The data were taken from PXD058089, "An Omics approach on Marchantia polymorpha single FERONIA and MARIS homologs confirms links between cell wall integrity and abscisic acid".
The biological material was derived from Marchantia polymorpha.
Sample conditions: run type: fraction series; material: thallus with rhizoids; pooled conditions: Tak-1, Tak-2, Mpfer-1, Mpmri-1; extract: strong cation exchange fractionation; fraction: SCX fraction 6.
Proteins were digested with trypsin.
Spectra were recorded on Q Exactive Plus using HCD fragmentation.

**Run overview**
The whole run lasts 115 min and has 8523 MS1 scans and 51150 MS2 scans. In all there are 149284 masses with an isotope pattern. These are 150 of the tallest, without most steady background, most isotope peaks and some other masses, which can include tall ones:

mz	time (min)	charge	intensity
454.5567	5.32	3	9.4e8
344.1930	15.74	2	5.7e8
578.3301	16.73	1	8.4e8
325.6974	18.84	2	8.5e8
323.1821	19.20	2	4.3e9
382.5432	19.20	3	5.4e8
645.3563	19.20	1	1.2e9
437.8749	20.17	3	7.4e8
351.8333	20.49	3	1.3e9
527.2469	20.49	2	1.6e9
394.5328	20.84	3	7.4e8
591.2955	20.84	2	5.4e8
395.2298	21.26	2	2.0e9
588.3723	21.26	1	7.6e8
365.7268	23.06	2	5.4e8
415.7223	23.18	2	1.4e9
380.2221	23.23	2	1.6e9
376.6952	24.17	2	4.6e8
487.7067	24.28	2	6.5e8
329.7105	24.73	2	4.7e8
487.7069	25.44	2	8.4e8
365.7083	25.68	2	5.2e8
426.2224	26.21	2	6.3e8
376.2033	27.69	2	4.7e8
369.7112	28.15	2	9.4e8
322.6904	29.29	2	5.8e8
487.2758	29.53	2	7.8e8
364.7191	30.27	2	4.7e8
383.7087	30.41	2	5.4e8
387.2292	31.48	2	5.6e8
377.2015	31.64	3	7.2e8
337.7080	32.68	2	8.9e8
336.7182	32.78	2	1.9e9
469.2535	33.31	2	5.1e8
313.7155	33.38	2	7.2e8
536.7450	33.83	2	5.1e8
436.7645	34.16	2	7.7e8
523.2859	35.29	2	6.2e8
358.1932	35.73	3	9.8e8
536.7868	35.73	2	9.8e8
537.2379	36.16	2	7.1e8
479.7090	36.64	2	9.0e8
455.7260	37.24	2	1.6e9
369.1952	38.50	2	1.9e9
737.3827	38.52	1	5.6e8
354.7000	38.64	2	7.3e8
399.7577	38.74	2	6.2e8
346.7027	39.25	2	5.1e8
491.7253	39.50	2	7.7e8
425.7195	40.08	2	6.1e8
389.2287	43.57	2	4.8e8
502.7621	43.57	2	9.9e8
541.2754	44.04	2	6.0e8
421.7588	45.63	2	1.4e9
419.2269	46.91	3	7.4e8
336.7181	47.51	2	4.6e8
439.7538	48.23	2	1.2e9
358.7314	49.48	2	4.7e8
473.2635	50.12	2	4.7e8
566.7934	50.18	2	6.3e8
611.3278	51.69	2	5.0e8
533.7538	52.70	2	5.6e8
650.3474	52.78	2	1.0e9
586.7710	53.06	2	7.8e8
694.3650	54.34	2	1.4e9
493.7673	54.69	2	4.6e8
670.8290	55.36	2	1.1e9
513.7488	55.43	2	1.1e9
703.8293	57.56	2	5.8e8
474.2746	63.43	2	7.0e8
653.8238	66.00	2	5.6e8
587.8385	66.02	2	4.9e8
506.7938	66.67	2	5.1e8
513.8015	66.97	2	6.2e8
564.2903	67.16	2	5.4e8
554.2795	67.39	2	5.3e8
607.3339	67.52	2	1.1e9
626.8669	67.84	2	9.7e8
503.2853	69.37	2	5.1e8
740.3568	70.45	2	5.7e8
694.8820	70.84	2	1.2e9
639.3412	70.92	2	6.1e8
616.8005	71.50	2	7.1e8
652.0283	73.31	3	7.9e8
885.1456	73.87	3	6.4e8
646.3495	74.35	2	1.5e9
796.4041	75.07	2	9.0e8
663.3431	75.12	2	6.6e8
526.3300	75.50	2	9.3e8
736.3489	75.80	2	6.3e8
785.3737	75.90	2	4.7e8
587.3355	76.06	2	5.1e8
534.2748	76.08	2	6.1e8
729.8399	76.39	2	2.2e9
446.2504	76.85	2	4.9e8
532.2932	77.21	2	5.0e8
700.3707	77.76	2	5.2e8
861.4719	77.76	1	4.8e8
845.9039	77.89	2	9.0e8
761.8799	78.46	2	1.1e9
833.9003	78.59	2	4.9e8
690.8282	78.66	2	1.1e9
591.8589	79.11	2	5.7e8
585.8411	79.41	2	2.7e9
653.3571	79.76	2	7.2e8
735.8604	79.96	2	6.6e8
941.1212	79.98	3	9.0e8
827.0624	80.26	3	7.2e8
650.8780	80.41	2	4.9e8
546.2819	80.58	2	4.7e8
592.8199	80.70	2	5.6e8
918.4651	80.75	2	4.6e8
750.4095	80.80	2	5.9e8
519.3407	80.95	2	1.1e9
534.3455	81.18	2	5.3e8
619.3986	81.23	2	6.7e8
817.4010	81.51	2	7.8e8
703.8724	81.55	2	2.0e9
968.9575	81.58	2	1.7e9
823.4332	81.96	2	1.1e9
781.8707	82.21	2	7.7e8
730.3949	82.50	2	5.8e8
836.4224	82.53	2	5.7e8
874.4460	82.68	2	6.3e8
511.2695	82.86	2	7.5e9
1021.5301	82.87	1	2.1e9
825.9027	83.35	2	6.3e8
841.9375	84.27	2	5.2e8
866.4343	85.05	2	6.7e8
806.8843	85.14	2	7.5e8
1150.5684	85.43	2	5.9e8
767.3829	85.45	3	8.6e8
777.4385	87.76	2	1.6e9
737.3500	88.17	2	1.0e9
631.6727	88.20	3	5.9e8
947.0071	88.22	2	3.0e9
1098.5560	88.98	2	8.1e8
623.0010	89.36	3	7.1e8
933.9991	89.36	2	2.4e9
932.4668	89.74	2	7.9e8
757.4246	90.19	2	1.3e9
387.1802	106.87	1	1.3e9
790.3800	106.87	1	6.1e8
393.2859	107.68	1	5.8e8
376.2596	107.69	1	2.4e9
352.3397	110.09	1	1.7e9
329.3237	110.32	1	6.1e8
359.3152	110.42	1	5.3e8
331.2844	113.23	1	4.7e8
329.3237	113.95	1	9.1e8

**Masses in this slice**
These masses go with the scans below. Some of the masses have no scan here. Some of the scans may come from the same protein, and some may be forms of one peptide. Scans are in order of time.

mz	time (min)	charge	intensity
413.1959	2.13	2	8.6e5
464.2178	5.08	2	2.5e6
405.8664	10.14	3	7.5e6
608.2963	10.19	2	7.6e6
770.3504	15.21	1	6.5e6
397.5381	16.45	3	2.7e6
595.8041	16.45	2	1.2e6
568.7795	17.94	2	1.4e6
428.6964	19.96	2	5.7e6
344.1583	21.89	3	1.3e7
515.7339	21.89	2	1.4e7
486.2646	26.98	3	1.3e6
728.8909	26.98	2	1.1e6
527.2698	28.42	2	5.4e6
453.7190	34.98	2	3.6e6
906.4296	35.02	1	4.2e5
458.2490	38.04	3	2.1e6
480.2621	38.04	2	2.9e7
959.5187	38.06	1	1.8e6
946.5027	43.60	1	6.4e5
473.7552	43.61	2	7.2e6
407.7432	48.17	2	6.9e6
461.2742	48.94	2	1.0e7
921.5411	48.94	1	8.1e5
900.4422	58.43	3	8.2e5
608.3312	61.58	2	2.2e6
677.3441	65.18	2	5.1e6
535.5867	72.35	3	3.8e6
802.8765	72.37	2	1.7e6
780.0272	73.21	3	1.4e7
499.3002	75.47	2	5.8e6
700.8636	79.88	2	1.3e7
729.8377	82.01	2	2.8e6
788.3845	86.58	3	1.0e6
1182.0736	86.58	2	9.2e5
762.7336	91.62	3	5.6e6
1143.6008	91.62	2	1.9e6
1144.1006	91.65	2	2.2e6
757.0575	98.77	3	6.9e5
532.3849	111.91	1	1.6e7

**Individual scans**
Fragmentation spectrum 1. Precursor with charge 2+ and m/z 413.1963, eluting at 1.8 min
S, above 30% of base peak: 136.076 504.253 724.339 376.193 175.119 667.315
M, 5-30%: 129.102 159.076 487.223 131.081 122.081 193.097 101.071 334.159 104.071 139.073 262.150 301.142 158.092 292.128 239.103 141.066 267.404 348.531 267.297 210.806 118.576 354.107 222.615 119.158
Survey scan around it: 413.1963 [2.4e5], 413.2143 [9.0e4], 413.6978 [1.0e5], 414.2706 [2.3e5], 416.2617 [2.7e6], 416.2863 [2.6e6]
Assigned peaks:
- 175.119: y1
- 262.150: y2
- 376.193: y3
- 504.253: y4
- 667.315: y5
- 334.159: y5^2+
- 724.339: y6
- 159.076: b2
- 158.092: y1-NH3
- 487.223: y4-NH3
- 141.066: b2-H2O
- 131.081: a2
- 292.128: internal-YQ
- 101.071: imm. Q
- 136.076: imm. Y
Match: TGYQNSR
ID confidence: high, 99%

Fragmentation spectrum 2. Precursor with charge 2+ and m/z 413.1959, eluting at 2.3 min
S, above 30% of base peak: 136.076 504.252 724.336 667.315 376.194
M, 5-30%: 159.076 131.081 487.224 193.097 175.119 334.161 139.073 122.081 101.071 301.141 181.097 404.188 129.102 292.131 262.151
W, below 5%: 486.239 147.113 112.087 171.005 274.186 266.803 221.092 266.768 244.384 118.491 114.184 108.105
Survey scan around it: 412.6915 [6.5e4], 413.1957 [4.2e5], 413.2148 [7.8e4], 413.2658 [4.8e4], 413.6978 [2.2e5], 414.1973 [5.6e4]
The same precursor as scan 1. Shared peaks include scan 1's b2, y1, y2, y3, y4, y5, y5^2+ and y6.
Assigned peaks:
- 175.119: y1
- 262.151: y2
- 376.194: y3
- 504.252: y4
- 667.315: y5
- 334.161: y5^2+
- 724.336: y6
- 159.076: b2
- 486.239: y4-H2O
- 487.224: y4-NH3
- 131.081: a2
- 404.188: p-H2O^2+
- 193.097: internal-GY-CO
- 221.092: internal-GY
- 292.131: internal-YQ
- 101.071: imm. Q
- 112.087: imm. R-NH3
- 136.076: imm. Y
Match: TGYQNSR
ID confidence: high, 99%

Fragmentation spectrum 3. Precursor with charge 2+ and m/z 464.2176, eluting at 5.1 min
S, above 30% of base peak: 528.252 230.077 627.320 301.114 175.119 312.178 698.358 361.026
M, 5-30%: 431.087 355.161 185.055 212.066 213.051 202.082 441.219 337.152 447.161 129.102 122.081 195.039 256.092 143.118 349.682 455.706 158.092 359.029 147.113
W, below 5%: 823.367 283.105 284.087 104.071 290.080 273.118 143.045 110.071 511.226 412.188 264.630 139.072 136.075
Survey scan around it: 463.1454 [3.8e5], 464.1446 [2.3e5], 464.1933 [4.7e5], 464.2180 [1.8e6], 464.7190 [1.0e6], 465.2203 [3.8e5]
Assigned peaks:
- 175.119: y1
- 312.178: y2
- 441.219: y3
- 528.252: y4
- 264.630: y4^2+
- 627.320: y5
- 698.358: y6
- 349.682: y6^2+
- 230.077: b2
- 301.114: b3
- 158.092: y1-NH3
- 511.226: y4-NH3
- 212.066: b2-H2O
- 213.051: b2-NH3
- 283.105: b3-H2O
- 284.087: b3-NH3
- 202.082: a2
- 273.118: a3
- 455.706: p-NH3^2+
- 110.071: imm. H
Match: DNAVSEHR
ID confidence: high, 99%

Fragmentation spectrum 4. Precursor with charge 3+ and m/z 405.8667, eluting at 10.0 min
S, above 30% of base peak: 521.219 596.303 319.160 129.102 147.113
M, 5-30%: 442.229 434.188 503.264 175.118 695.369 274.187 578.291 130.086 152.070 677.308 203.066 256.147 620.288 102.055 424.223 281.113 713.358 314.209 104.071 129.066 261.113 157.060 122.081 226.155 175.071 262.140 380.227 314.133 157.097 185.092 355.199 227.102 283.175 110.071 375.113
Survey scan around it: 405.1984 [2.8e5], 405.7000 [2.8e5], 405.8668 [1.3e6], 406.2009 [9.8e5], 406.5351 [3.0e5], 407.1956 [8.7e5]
Assigned peaks:
- 147.113: y1
- 262.140: y2
- 319.160: y3
- 434.188: y4
- 521.219: y5
- 261.113: y5^2+
- 620.288: y6
- 677.308: y7
- 226.155: b2
- 355.199: b3
- 442.229: b4
- 596.303: b6
- 695.369: b7
- 129.102: y1-H2O
- 130.086: y1-NH3
- 578.291: b6-H2O
- 157.097: internal-GV
- 175.071: internal-SD-CO
- 185.092: internal-SP
- 203.066: internal-SD
- 227.102: internal-PE
- 314.133: internal-PES
- 375.113: internal-SDGD
- 102.055: imm. E
Match: KPESPGVSDGDK
ID confidence: high, 99%

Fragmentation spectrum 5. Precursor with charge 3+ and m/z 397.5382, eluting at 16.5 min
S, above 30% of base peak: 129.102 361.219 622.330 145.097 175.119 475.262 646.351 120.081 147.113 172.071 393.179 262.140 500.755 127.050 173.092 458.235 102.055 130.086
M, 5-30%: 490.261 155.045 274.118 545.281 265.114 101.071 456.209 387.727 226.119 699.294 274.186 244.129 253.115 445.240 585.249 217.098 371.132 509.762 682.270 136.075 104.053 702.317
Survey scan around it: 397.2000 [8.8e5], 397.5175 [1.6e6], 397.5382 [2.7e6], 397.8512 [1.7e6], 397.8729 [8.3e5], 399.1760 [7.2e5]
Assigned peaks:
- 175.119: y1
- 274.186: y2
- 361.219: y3
- 490.261: y4
- 646.351: y6
- 387.727: y7^2+
- 445.240: y8^2+
- 509.762: y9^2+
- 545.281: y10^2+
- 173.092: b2
- 500.755: y9-H2O^2+
- 585.249: b6-NH3
- 145.097: a2
- 102.055: imm. E
Match: TAEDKGVESVR
ID confidence: high, 99%

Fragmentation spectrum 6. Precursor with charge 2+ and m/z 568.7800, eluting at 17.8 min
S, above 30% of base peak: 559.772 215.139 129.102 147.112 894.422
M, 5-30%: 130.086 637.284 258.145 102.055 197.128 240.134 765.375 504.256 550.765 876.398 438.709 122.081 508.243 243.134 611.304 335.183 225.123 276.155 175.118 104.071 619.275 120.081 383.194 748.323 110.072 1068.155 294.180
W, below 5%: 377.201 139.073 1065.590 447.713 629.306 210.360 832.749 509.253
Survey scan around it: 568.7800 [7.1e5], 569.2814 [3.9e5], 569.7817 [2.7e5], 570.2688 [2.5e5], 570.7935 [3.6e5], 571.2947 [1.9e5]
Assigned peaks:
- 147.112: y1
- 276.155: y2
- 377.201: y3
- 508.243: y4
- 637.284: y5
- 765.375: y6
- 383.194: y6^2+
- 894.422: y7
- 447.713: y7^2+
- 504.256: y8^2+
- 243.134: b2
- 629.306: b5
- 129.102: y1-H2O
- 130.086: y1-NH3
- 258.145: y2-H2O
- 619.275: y5-H2O
- 438.709: y7-H2O^2+
- 225.123: b2-H2O
- 611.304: b5-H2O
- 102.055: a1
- 215.139: a2
- 559.772: p-H2O^2+
Match: EIEKEMTEK
ID confidence: high, 99%

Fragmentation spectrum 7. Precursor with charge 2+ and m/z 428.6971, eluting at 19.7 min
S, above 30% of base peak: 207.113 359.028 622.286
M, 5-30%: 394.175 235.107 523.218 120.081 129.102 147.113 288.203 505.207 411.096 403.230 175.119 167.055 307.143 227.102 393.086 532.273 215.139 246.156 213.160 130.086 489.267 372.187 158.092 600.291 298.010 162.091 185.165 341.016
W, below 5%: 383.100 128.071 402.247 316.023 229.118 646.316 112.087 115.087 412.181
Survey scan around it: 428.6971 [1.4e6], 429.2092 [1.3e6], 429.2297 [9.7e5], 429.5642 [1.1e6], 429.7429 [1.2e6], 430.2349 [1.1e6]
Assigned peaks:
- 147.113: y1
- 307.143: y2
- 394.175: y3
- 523.218: y4
- 622.286: y5
- 235.107: b2
- 129.102: y1-H2O
- 130.086: y1-NH3
- 505.207: y4-H2O
- 207.113: a2
- 229.118: internal-VE
- 120.081: imm. F
Match: SFVESC(+57.02)K
ID confidence: high, 99%

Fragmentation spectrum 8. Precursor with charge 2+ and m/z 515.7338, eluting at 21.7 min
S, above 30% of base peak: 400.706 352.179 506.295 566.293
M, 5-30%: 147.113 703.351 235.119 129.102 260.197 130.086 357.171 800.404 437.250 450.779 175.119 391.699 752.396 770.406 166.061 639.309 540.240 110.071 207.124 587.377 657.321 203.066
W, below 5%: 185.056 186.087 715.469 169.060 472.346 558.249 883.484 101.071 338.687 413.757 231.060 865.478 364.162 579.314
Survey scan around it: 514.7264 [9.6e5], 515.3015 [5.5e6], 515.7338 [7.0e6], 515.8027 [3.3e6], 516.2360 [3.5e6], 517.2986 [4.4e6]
Assigned peaks:
- 175.119: y1
- 437.250: y3
- 566.293: y4
- 703.351: y5
- 352.179: y5^2+
- 800.404: y6
- 400.706: y6^2+
- 231.060: b2
- 391.699: y6-H2O^2+
- 203.066: a2
- 207.124: internal-PH-CO
- 235.119: internal-PH
- 364.162: internal-PHE
- 110.071: imm. H
Match: DDPHEYVR
ID confidence: high, 99%
Apparently also in the isolation window: EGQKDVILK (2+, m/z 515.30): y1 147.113, y2 260.197, y4 472.346, b5 558.249, y5 587.377, b6 657.321, y6 715.469, b7 770.406, b8 883.484

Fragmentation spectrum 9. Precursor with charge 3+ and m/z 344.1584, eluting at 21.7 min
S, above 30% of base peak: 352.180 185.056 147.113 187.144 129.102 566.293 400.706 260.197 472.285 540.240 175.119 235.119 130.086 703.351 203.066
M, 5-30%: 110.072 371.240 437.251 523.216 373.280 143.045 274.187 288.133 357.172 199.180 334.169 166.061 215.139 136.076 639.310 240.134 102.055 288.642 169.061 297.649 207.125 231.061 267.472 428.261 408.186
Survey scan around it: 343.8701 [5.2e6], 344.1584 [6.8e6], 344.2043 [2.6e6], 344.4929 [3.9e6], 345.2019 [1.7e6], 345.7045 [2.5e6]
Same neutral mass as scan 8, in a different charge state and at about the same time. Shared peaks include scan 8's b2, y1, y3, y4, y5, y5^2+ and y6^2+.
Assigned peaks:
- 175.119: y1
- 274.187: y2
- 437.251: y3
- 566.293: y4
- 703.351: y5
- 352.180: y5^2+
- 400.706: y6^2+
- 267.472: y6^3+
- 231.061: b2
- 203.066: a2
- 102.055: imm. E
- 110.072: imm. H
- 136.076: imm. Y
Match: DDPHEYVR
ID confidence: high, 99%

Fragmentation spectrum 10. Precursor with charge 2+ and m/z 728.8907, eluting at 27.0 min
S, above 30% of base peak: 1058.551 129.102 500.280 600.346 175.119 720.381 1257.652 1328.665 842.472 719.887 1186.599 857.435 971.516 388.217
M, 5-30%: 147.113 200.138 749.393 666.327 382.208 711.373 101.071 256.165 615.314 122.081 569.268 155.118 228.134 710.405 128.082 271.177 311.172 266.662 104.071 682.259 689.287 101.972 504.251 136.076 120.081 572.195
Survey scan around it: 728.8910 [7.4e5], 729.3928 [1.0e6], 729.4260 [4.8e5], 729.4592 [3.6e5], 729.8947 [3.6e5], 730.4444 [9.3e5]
Assigned peaks:
- 175.119: y1
- 600.346: y5
- 842.472: y7
- 971.516: y8
- 1058.551: y9
- 1186.599: y10
- 1257.652: y11
- 1328.665: y12
- 200.138: b2
- 271.177: b3
- 615.314: b6
- 857.435: b8
- 382.208: b4-NH3
- 711.373: b7-NH3
- 719.887: p-H2O^2+
- 720.381: p-NH3^2+
- 228.134: internal-VQ
- 101.071: imm. Q
Match: KAAQSEIEPVQTR
ID confidence: high, 99%

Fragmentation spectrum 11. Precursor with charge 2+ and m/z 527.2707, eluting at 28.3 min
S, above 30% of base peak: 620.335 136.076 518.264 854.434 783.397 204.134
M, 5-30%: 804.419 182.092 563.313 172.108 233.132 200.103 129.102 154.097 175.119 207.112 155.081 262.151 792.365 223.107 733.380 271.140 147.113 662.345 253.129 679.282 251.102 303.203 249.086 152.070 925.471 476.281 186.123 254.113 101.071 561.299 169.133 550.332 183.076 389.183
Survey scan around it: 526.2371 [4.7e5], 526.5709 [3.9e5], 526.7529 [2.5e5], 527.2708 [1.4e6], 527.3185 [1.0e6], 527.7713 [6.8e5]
Assigned peaks:
- 175.119: y1
- 262.151: y2
- 476.281: y4
- 563.313: y5
- 620.335: y6
- 783.397: y7
- 854.434: y8
- 925.471: y9
- 200.103: b2
- 271.140: b3
- 182.092: b2-H2O
- 183.076: b2-NH3
- 253.129: b3-H2O
- 254.113: b3-NH3
- 101.071: a1
- 172.108: a2
- 518.264: p-H2O^2+
- 136.076: imm. Y
Match: QAAYGSTLSR
ID confidence: high, 99%

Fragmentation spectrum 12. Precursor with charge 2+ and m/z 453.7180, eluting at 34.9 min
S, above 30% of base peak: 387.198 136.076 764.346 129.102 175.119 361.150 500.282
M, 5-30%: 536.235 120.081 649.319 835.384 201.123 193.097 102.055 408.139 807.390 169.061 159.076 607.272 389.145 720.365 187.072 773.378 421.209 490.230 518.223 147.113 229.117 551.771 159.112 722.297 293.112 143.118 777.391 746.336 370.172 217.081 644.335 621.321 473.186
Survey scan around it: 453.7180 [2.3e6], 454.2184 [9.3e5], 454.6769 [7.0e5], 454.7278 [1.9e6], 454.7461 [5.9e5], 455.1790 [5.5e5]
Assigned peaks:
- 175.119: y1
- 387.198: y3
- 500.282: y4
- 720.365: y6
- 777.391: y7
- 187.072: b2
- 370.172: y3-NH3
- 169.061: b2-H2O
- 389.145: b4-H2O
- 102.055: a1
- 159.076: a2
- 136.076: imm. Y
Match: EGGYLPDR
ID confidence: high, 99%

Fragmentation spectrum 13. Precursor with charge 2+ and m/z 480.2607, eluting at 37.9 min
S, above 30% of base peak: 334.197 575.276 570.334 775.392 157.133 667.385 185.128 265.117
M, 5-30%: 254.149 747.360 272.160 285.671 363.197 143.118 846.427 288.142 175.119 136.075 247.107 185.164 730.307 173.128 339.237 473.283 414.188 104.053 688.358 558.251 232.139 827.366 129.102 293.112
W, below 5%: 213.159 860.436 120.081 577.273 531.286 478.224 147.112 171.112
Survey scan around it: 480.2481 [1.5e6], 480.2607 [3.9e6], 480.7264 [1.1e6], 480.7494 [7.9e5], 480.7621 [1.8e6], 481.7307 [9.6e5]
Assigned peaks:
- 175.119: y1
- 363.197: y3
- 478.224: y4
- 575.276: y5
- 288.142: y5^2+
- 688.358: y6
- 775.392: y7
- 846.427: y8
- 185.128: b2
- 272.160: b3
- 558.251: y5-NH3
- 254.149: b3-H2O
- 157.133: a2
Match: LASLPDSTR
ID confidence: high, 99%

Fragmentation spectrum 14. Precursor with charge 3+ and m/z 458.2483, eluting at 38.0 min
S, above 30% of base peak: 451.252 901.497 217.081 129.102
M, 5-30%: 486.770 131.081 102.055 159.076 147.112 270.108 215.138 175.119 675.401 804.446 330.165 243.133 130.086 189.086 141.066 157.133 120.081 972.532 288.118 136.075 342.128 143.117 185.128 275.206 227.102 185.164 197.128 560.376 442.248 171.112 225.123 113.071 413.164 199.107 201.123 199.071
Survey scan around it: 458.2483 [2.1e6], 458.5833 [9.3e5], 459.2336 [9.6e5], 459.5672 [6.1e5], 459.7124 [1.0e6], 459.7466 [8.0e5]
Assigned peaks:
- 147.112: y1
- 275.206: y2
- 560.376: y5
- 675.401: y6
- 804.446: y7
- 901.497: y8
- 451.252: y8^2+
- 972.532: y9
- 486.770: y9^2+
- 159.076: b2
- 288.118: b3
- 129.102: y1-H2O
- 130.086: y1-NH3
- 442.248: y8-H2O^2+
- 141.066: b2-H2O
- 270.108: b3-H2O
- 131.081: a2
- 157.133: internal-LA-CO
- 185.128: internal-LA
- 189.086: internal-SE-CO
- 197.128: internal-TL-H2O
- 199.071: internal-SE-H2O
- 199.107: internal-PE-CO
- 215.138: internal-TL
- 217.081: internal-SE
- 225.123: internal-EL-H2O
- 227.102: internal-PE
- 243.133: internal-EL
- 330.165: internal-SEL
- 342.128: internal-PED
- 413.164: internal-APED
- 102.055: imm. E
Match: ASELAPEDATLKK
ID confidence: high, 99%

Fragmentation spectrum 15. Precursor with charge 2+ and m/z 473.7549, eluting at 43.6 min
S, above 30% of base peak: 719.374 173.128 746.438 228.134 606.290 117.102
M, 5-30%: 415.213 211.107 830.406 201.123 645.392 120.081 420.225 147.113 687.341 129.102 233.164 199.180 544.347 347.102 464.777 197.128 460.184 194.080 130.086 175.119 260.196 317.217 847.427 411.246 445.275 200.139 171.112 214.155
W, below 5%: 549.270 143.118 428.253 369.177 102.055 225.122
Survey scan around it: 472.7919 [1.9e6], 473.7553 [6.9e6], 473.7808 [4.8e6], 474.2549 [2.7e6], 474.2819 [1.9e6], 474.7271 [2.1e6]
Assigned peaks:
- 147.113: y1
- 260.196: y2
- 420.225: y3
- 549.270: y4
- 606.290: y5
- 719.374: y6
- 847.427: y7
- 228.134: b2
- 129.102: y1-H2O
- 130.086: y1-NH3
- 830.406: y7-NH3
- 415.213: y7-H2O^2+
- 211.107: b2-NH3
- 200.139: a2
- 143.118: internal-LG-CO
- 171.112: internal-LG
- 347.102: internal-GEC(+57.02)
- 460.184: internal-LGEC(+57.02)
- 102.055: imm. E
Match: VQLGEC(+57.02)LK
ID confidence: high, 99%

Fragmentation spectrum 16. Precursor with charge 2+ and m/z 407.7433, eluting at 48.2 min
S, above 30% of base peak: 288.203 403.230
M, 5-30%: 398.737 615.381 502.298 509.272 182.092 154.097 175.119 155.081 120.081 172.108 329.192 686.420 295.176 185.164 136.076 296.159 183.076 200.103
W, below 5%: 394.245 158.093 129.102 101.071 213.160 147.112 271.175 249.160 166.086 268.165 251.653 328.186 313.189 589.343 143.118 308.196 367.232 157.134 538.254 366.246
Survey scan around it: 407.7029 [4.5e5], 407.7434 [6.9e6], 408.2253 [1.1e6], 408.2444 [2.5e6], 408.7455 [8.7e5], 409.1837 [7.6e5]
Assigned peaks:
- 175.119: y1
- 288.203: y2
- 403.230: y3
- 502.298: y4
- 251.653: y4^2+
- 615.381: y5
- 308.196: y5^2+
- 686.420: y6
- 200.103: b2
- 313.189: b3
- 158.093: y1-NH3
- 271.175: y2-NH3
- 182.092: b2-H2O
- 183.076: b2-NH3
- 295.176: b3-H2O
- 296.159: b3-NH3
- 394.245: b4-H2O
- 509.272: b5-H2O
- 101.071: a1
- 172.108: a2
- 398.737: p-H2O^2+
- 185.164: internal-IV-CO
- 213.160: internal-IV
- 328.186: internal-IVD
Match: QAIVDIR
ID confidence: fairly high, 85%
Competing matches: QALVDLR, very low, 15%

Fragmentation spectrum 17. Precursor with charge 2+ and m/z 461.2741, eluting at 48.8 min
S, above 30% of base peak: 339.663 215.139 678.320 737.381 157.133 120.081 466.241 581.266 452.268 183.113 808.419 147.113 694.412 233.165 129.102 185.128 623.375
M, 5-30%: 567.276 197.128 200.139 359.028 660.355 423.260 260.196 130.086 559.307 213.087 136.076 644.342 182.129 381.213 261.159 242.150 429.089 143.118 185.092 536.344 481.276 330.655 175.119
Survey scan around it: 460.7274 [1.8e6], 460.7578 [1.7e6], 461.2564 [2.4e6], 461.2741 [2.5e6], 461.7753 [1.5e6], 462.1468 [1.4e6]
Assigned peaks:
- 147.113: y1
- 260.196: y2
- 423.260: y3
- 536.344: y4
- 623.375: y5
- 694.412: y6
- 129.102: y1-H2O
- 130.086: y1-NH3
- 481.276: b5-H2O
- 644.342: b6-H2O
- 200.139: a2
- 452.268: p-H2O^2+
- 136.076: imm. Y
Match: QVASIYLK
ID confidence: high, 99%
Apparently also in the isolation window: LAGLGEYAK (2+, m/z 461.26): b2 185.128, b3 242.150, y3 381.213, y5 567.276, y7 737.381, y8 808.419

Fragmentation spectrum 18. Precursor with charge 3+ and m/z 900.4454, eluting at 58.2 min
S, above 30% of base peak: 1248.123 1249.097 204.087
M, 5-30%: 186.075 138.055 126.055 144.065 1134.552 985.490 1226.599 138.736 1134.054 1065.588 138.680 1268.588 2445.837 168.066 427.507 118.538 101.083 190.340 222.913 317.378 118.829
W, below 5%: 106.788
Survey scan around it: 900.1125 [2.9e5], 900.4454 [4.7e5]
Assigned peaks: no ion series assigned
Match: not identified

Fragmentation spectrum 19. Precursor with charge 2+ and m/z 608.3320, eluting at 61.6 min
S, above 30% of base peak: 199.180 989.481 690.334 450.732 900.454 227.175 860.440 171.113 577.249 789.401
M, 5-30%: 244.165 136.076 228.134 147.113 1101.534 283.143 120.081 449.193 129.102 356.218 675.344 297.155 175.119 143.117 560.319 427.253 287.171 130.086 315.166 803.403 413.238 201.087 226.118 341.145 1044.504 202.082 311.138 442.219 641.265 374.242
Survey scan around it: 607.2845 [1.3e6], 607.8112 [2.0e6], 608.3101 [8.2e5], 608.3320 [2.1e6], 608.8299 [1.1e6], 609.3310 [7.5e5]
Assigned peaks:
- 175.119: y1
- 449.193: y3
- 577.249: y4
- 690.334: y5
- 789.401: y6
- 860.440: y7
- 989.481: y8
- 227.175: b2
- 356.218: b3
- 427.253: b4
- 199.180: a2
- 201.087: internal-EA
- 413.238: internal-IEAV
Match: LIEAVLQNC(+57.02)R
ID confidence: high, 99%
Apparently also in the isolation window: LGGSPQDWNIK (2+, m/z 607.81): y1 147.113, b2 171.113, b3 228.134, b4 315.166, y3 374.242, y4 560.319, y5 675.344, y6 803.403, y7 900.454, y9 1044.504, y10 1101.534

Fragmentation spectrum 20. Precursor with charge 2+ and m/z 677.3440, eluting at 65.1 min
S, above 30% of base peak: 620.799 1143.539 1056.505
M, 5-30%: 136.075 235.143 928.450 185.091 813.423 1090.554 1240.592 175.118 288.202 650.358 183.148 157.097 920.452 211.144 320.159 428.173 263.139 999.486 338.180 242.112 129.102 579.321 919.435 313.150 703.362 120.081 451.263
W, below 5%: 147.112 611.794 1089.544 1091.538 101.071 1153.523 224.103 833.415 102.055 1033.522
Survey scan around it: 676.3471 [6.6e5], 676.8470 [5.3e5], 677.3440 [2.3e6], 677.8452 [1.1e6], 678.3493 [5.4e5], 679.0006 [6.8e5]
Assigned peaks:
- 175.118: y1
- 338.180: y2
- 451.263: y3
- 579.321: y4
- 650.358: y5
- 813.423: y6
- 928.450: y7
- 999.486: y8
- 1056.505: y9
- 1143.539: y10
- 1240.592: y11
- 620.799: y11^2+
- 211.144: b2
- 611.794: y11-H2O^2+
- 183.148: a2
- 157.097: internal-PS-CO
- 185.091: internal-PS
- 224.103: internal-PSG-H2O
- 242.112: internal-PSG
- 313.150: internal-PSGA
- 428.173: internal-PSGAD
- 101.071: imm. Q
- 136.075: imm. Y
Match: IPSGADYAQIYR
ID confidence: high, 99%

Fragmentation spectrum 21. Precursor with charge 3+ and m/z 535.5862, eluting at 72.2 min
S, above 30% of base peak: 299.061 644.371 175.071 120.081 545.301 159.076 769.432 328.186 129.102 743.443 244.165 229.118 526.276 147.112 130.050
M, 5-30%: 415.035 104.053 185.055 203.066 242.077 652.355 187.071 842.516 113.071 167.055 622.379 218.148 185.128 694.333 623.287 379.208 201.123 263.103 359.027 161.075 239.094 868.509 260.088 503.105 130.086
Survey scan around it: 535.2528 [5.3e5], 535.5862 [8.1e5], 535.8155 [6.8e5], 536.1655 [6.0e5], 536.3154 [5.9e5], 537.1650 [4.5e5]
Assigned peaks:
- 147.112: y1
- 244.165: y2
- 769.432: y7
- 868.509: y8
- 203.066: b2
- 260.088: b3
- 129.102: y1-H2O
- 130.086: y1-NH3
- 185.055: b2-H2O
- 242.077: b3-H2O
- 175.071: a2
- 379.208: internal-AAHV
- 104.053: imm. M
- 120.081: imm. F
Match: DSGMEDTVFAAHVPK with an M+1 precursor
ID confidence: high, 99%

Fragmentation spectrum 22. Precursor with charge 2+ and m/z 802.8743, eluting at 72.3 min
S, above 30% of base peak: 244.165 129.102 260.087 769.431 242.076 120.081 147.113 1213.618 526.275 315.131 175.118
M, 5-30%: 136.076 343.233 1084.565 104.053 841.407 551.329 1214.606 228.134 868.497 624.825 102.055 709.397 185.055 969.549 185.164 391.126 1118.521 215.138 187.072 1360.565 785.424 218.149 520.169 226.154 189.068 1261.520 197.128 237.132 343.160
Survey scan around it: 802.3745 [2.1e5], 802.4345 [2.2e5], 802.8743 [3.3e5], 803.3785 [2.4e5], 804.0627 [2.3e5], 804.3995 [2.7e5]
Assigned peaks:
- 147.113: y1
- 244.165: y2
- 343.233: y3
- 551.329: y5
- 769.431: y7
- 868.497: y8
- 969.549: y9
- 1084.565: y10
- 1213.618: y11
- 260.087: b3
- 391.126: b4
- 520.169: b5
- 1261.520: b12
- 1360.565: b13
- 129.102: y1-H2O
- 226.154: y2-H2O
- 185.055: b2-H2O
- 242.076: b3-H2O
- 189.068: internal-GM
- 197.128: internal-VP
- 237.132: internal-HV
- 102.055: imm. E
- 104.053: imm. M
- 120.081: imm. F
Match: DSGMEDTVFAAHVPK with an M+1 precursor
ID confidence: high, 99%

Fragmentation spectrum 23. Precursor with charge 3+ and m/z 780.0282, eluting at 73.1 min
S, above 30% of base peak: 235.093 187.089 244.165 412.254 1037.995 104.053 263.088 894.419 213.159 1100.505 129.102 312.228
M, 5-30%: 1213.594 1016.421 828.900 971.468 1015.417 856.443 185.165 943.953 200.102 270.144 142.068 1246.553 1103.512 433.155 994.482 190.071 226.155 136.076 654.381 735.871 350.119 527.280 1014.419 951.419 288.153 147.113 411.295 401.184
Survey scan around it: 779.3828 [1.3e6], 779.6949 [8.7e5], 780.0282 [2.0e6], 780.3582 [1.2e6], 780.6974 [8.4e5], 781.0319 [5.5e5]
Assigned peaks:
- 147.113: y1
- 244.165: y2
- 412.254: y4
- 654.381: y6
- 856.443: y8
- 971.468: y9
- 1100.505: y10
- 1213.594: y11
- 735.871: y13^2+
- 828.900: y15^2+
- 894.419: y16^2+
- 943.953: y17^2+
- 994.482: y18^2+
- 1037.995: y19^2+
- 1103.512: y20^2+
- 263.088: b2
- 350.119: b3
- 129.102: y1-H2O
- 226.155: y2-H2O
- 433.155: b4-H2O
- 235.093: a2
- 270.144: internal-STV-H2O
- 288.153: internal-STV
- 104.053: imm. M
Match: MMSTVMADEKLEDSDIEPAPK with an M+1 precursor
ID confidence: high, 99%

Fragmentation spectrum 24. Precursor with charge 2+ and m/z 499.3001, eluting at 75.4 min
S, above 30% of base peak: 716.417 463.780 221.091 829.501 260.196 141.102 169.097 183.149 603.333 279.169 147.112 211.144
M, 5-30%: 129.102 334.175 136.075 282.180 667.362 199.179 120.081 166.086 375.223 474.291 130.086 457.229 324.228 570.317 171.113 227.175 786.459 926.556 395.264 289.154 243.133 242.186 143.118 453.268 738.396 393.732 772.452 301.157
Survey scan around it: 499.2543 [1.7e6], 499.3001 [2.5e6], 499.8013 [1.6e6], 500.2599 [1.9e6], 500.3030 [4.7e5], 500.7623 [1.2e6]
Assigned peaks:
- 147.112: y1
- 260.196: y2
- 375.223: y3
- 474.291: y4
- 603.333: y5
- 716.417: y6
- 829.501: y7
- 926.556: y8
- 463.780: y8^2+
- 169.097: b2
- 282.180: b3
- 395.264: b4
- 738.396: b7
- 129.102: y1-H2O
- 130.086: y1-NH3
- 242.186: y2-H2O
- 141.102: a2
- 183.149: internal-PL-CO
- 199.179: internal-LL-CO
- 211.144: internal-PL
- 227.175: internal-LL
- 243.133: internal-LE
- 324.228: internal-PLL
- 453.268: internal-PLLE
- 457.229: internal-LEVD
- 667.362: internal-PLLEVD
Match: APLLEVDLK
ID confidence: high, 99%

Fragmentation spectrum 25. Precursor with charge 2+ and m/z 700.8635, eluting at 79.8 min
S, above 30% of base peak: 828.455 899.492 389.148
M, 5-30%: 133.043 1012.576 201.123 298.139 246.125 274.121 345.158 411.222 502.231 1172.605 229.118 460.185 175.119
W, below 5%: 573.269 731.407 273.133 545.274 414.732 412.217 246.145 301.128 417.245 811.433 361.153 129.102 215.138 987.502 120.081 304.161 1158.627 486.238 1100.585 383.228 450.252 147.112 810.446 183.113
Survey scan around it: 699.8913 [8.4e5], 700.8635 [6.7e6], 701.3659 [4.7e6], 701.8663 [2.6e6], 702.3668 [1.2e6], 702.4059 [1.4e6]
Assigned peaks:
- 175.119: y1
- 304.161: y2
- 417.245: y3
- 731.407: y6
- 828.455: y7
- 414.732: y7^2+
- 899.492: y8
- 450.252: y8^2+
- 1012.576: y9
- 1172.605: y10
- 229.118: b2
- 389.148: b3
- 502.231: b4
- 573.269: b5
- 810.446: y7-H2O
- 811.433: y7-NH3
- 201.123: a2
- 361.153: a3
- 545.274: a5
- 246.125: internal-IC(+57.02)-CO
- 274.121: internal-IC(+57.02)
- 345.158: internal-C(+57.02)LA
- 412.217: internal-PSNI
- 133.043: imm. C(cam)
Match: DIC(+57.02)LAPSNIIER
ID confidence: high, 99%

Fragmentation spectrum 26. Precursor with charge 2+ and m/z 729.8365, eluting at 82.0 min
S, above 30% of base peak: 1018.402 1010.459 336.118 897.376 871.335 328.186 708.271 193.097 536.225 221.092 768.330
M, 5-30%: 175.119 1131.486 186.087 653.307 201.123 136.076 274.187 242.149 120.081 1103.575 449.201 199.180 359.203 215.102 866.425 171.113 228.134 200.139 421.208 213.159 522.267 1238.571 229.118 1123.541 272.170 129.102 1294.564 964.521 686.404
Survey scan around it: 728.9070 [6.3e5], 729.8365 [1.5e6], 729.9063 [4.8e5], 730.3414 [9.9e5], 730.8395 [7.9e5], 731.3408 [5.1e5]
Assigned peaks:
- 175.119: y1
- 272.170: y2
- 359.203: y3
- 522.267: y4
- 653.307: y5
- 768.330: y6
- 897.376: y7
- 1010.459: y8
- 1123.541: y9
- 1238.571: y10
- 221.092: b2
- 336.118: b3
- 449.201: b4
- 193.097: a2
- 421.208: a4
- 201.123: internal-DI-CO
- 229.118: internal-DI
- 136.076: imm. Y
Match: GYDIIEDMYSPR
ID confidence: fairly high, 90%

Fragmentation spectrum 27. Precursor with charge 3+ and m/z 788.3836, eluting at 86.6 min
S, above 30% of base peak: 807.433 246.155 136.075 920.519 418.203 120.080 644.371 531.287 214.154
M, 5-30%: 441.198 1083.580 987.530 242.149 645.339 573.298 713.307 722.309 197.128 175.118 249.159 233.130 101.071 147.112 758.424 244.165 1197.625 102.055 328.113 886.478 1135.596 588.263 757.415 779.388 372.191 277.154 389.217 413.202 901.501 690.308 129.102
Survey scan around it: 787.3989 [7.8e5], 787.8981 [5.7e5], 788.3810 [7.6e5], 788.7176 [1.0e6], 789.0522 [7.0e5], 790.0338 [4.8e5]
Assigned peaks:
- 175.118: y1
- 246.155: y2
- 418.203: y4
- 531.287: y5
- 644.371: y6
- 807.433: y7
- 920.519: y8
- 1083.580: y9
- 1197.625: y10
- 242.149: b2
- 389.217: b3
- 372.191: b3-NH3
- 101.071: a1
- 214.154: a2
- 249.159: internal-YI-CO
- 277.154: internal-YI
- 102.055: imm. E
- 120.080: imm. F
- 136.075: imm. Y
Match: QIFSSAEQM(+15.99)QNYIYLIGDAR
ID confidence: high, 99%

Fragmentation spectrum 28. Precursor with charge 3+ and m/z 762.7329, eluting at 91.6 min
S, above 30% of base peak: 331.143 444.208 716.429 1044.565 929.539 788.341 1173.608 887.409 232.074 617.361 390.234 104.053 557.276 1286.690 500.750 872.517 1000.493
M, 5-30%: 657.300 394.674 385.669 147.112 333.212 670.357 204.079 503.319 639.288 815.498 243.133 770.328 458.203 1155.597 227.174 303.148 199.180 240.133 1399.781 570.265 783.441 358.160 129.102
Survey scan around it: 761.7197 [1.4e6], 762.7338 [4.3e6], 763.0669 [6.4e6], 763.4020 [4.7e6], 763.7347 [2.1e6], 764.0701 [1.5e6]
Assigned peaks:
- 147.112: y1
- 333.212: y3
- 390.234: y4
- 503.319: y5
- 617.361: y6
- 716.429: y7
- 815.498: y8
- 872.517: y9
- 929.539: y10
- 1044.565: y11
- 1173.608: y12
- 1286.690: y13
- 1399.781: y14
- 232.074: b2
- 331.143: b3
- 570.265: b6
- 657.300: b7
- 788.341: b8
- 887.409: b9
- 1000.493: b10
- 129.102: y1-H2O
- 1155.597: y12-H2O
- 639.288: b7-H2O
- 770.328: b8-H2O
- 204.079: a2
- 303.148: a3
- 199.180: internal-LL-CO
- 227.174: internal-LL
- 240.133: internal-PAA
- 243.133: internal-LE
- 358.160: internal-LED
- 458.203: internal-PAASM
- 557.276: internal-PAASMV
- 104.053: imm. M
Match: C(+57.02)AVPAASMVLLEDGGVVNIGSVK
ID confidence: high, 99%

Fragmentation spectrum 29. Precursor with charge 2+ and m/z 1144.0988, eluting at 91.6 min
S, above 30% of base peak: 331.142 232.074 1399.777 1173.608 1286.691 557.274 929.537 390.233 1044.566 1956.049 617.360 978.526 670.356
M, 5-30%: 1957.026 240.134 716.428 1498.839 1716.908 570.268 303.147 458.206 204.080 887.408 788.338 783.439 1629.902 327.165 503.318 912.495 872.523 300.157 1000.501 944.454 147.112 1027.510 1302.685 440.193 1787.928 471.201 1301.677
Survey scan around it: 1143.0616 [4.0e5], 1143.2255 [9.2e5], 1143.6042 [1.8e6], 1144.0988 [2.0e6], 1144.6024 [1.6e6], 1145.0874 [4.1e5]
Assigned peaks:
- 147.112: y1
- 390.233: y4
- 503.318: y5
- 617.360: y6
- 716.428: y7
- 872.523: y9
- 929.537: y10
- 1044.566: y11
- 1173.608: y12
- 1286.691: y13
- 1399.777: y14
- 1498.839: y15
- 1716.908: y17
- 1956.049: y20
- 978.526: y20^2+
- 232.074: b2
- 331.142: b3
- 570.268: b6
- 788.338: b8
- 887.408: b9
- 1000.501: b10
- 204.080: a2
- 303.147: a3
- 240.134: internal-PAA
- 327.165: internal-PAAS
- 458.206: internal-PAASM
- 557.274: internal-PAASMV
Match: C(+57.02)AVPAASMVLLEDGGVVNIGSVK with an M+1 precursor
ID confidence: high, 99%

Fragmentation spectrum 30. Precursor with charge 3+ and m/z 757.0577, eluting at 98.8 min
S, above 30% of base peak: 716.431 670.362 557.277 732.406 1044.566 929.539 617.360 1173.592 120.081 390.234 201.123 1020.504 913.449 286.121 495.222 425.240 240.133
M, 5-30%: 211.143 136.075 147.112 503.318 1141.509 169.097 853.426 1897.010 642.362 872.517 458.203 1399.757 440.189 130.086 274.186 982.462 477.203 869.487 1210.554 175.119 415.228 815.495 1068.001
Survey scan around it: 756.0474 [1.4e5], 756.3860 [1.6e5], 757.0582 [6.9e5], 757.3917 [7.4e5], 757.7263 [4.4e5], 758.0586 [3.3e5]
Compared with scan 28, the neutral mass is about 17.03 Da lighter. Shared peaks include that scan's y4, y5, y6, y7, y8, y9, y10 and y11.
Assigned peaks:
- 147.112: y1
- 390.234: y4
- 503.318: y5
- 617.360: y6
- 716.431: y7
- 815.495: y8
- 872.517: y9
- 929.539: y10
- 1044.566: y11
- 130.086: y1-NH3
- 286.121: a3
- 240.133: internal-PAA
- 458.203: internal-PAASM
- 557.277: internal-PAASMV
Match: C(+39.99)AVPAASMVLLEDGGVVNIGSVK
ID confidence: low, 60%
Competing matches: none of these, low, 40%

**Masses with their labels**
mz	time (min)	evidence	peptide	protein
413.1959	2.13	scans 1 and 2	TGYQNSR	5'-nucleotidase (A0AAF6BUH6)
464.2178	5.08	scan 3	DNAVSEHR	PPIase cyclophilin-type domain-containing protein (A0A176VLT3)
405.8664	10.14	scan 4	KPESPGVSDGDK	Importin N-terminal domain-containing protein (A0A176WD03)
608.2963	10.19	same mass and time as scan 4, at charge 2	KPESPGVSDGDK	Importin N-terminal domain-containing protein (A0A176WD03)
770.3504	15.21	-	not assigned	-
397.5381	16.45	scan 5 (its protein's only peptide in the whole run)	TAEDKGVESVR	Uncharacterized protein (A0A176VK05) (rests on one peptide)
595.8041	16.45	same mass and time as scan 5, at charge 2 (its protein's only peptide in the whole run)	TAEDKGVESVR	Uncharacterized protein (A0A176VK05) (rests on one peptide)
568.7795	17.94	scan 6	EIEKEMTEK	Importin N-terminal domain-containing protein (A0A176WD03)
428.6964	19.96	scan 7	SFVESC(+57.02)K	Importin N-terminal domain-containing protein (A0A176WD03)
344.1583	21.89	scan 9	DDPHEYVR	Importin N-terminal domain-containing protein (A0A176WD03)
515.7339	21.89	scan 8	DDPHEYVR	Importin N-terminal domain-containing protein (A0A176WD03)
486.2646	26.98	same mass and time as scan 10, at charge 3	KAAQSEIEPVQTR	5'-nucleotidase (A0AAF6BUH6)
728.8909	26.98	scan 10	KAAQSEIEPVQTR	5'-nucleotidase (A0AAF6BUH6)
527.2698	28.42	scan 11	QAAYGSTLSR	5'-nucleotidase (A0AAF6BUH6)
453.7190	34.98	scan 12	EGGYLPDR	Importin N-terminal domain-containing protein (A0A176WD03)
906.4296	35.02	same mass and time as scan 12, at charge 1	EGGYLPDR	Importin N-terminal domain-containing protein (A0A176WD03)
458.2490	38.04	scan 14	ASELAPEDATLKK	Metallo-beta-lactamase domain-containing protein (A0A176VJW4)
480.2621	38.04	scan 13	LASLPDSTR	Metallo-beta-lactamase domain-containing protein (A0A176VJW4)
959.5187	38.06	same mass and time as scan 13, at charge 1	LASLPDSTR	Metallo-beta-lactamase domain-containing protein (A0A176VJW4)
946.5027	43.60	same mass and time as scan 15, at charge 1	VQLGEC(+57.02)LK	Importin N-terminal domain-containing protein (A0A176WD03)
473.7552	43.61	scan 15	VQLGEC(+57.02)LK	Importin N-terminal domain-containing protein (A0A176WD03)
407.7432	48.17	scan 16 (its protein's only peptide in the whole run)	QAIVDIR	non-specific serine/threonine protein kinase (A0A176VFP5) (rests on one peptide)
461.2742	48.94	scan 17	QVASIYLK	Importin N-terminal domain-containing protein (A0A176WD03)
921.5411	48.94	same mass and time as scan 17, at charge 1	QVASIYLK	Importin N-terminal domain-containing protein (A0A176WD03)
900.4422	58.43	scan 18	not assigned	-
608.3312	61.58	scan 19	LIEAVLQNC(+57.02)R	Importin N-terminal domain-containing protein (A0A176WD03)
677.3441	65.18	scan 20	IPSGADYAQIYR	5'-nucleotidase (A0AAF6BUH6)
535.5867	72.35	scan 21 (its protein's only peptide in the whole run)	DSGMEDTVFAAHVPK with an M+1 precursor	Uncharacterized protein (A0A176VQ49) (rests on one peptide)
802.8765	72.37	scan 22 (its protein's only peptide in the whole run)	DSGMEDTVFAAHVPK with an M+1 precursor	Uncharacterized protein (A0A176VQ49) (rests on one peptide)
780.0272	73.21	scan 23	MMSTVMADEKLEDSDIEPAPK with an M+1 precursor	Importin N-terminal domain-containing protein (A0A176WD03)
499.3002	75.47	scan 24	APLLEVDLK	5'-nucleotidase (A0AAF6BUH6)
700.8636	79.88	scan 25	DIC(+57.02)LAPSNIIER	Metallo-beta-lactamase domain-containing protein (A0A176VJW4)
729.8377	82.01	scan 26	GYDIIEDMYSPR	Importin N-terminal domain-containing protein (A0A176WD03)
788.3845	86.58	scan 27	QIFSSAEQM(+15.99)QNYIYLIGDAR	Metallo-beta-lactamase domain-containing protein (A0A176VJW4)
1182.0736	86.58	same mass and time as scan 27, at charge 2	QIFSSAEQM(+15.99)QNYIYLIGDAR	Metallo-beta-lactamase domain-containing protein (A0A176VJW4)
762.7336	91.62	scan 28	C(+57.02)AVPAASMVLLEDGGVVNIGSVK	Metallo-beta-lactamase domain-containing protein (A0A176VJW4)
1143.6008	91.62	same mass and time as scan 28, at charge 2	C(+57.02)AVPAASMVLLEDGGVVNIGSVK	Metallo-beta-lactamase domain-containing protein (A0A176VJW4)
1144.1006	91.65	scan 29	C(+57.02)AVPAASMVLLEDGGVVNIGSVK with an M+1 precursor	Metallo-beta-lactamase domain-containing protein (A0A176VJW4)
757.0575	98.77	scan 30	C(+39.99)AVPAASMVLLEDGGVVNIGSVK (uncertain)	Metallo-beta-lactamase domain-containing protein (A0A176VJW4), if the peptide is right
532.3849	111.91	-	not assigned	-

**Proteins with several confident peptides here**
- Scans 1, 2, 10, 11, 20 and 24: 5 peptides of 5'-nucleotidase (Mp_6g21370, A0AAF6BUH6). These scans cover residues 256-265, 302-313, 417-425, 560-572 and 601-607 of its 651 residues.
- Scans 4, 6, 7, 8, 9, 12, 15, 17, 19, 23 and 26: 10 peptides of Importin N-terminal domain-containing protein (AXG93_2018s1160, A0A176WD03). These scans cover residues 317-324, 335-346, 366-373, 573-580, 630-637, 639-650, 789-795, 991-1021 and 1301-1309 of its 1319 residues.
- Scans 13, 14, 25, 27, 28 and 29: 5 peptides of Metallo-beta-lactamase domain-containing protein (AXG93_3960s1260, A0A176VJW4). These scans cover residues 101-113, 135-166, 249-271 and 329-337 of its 375 residues. Scan 30 may belong here too.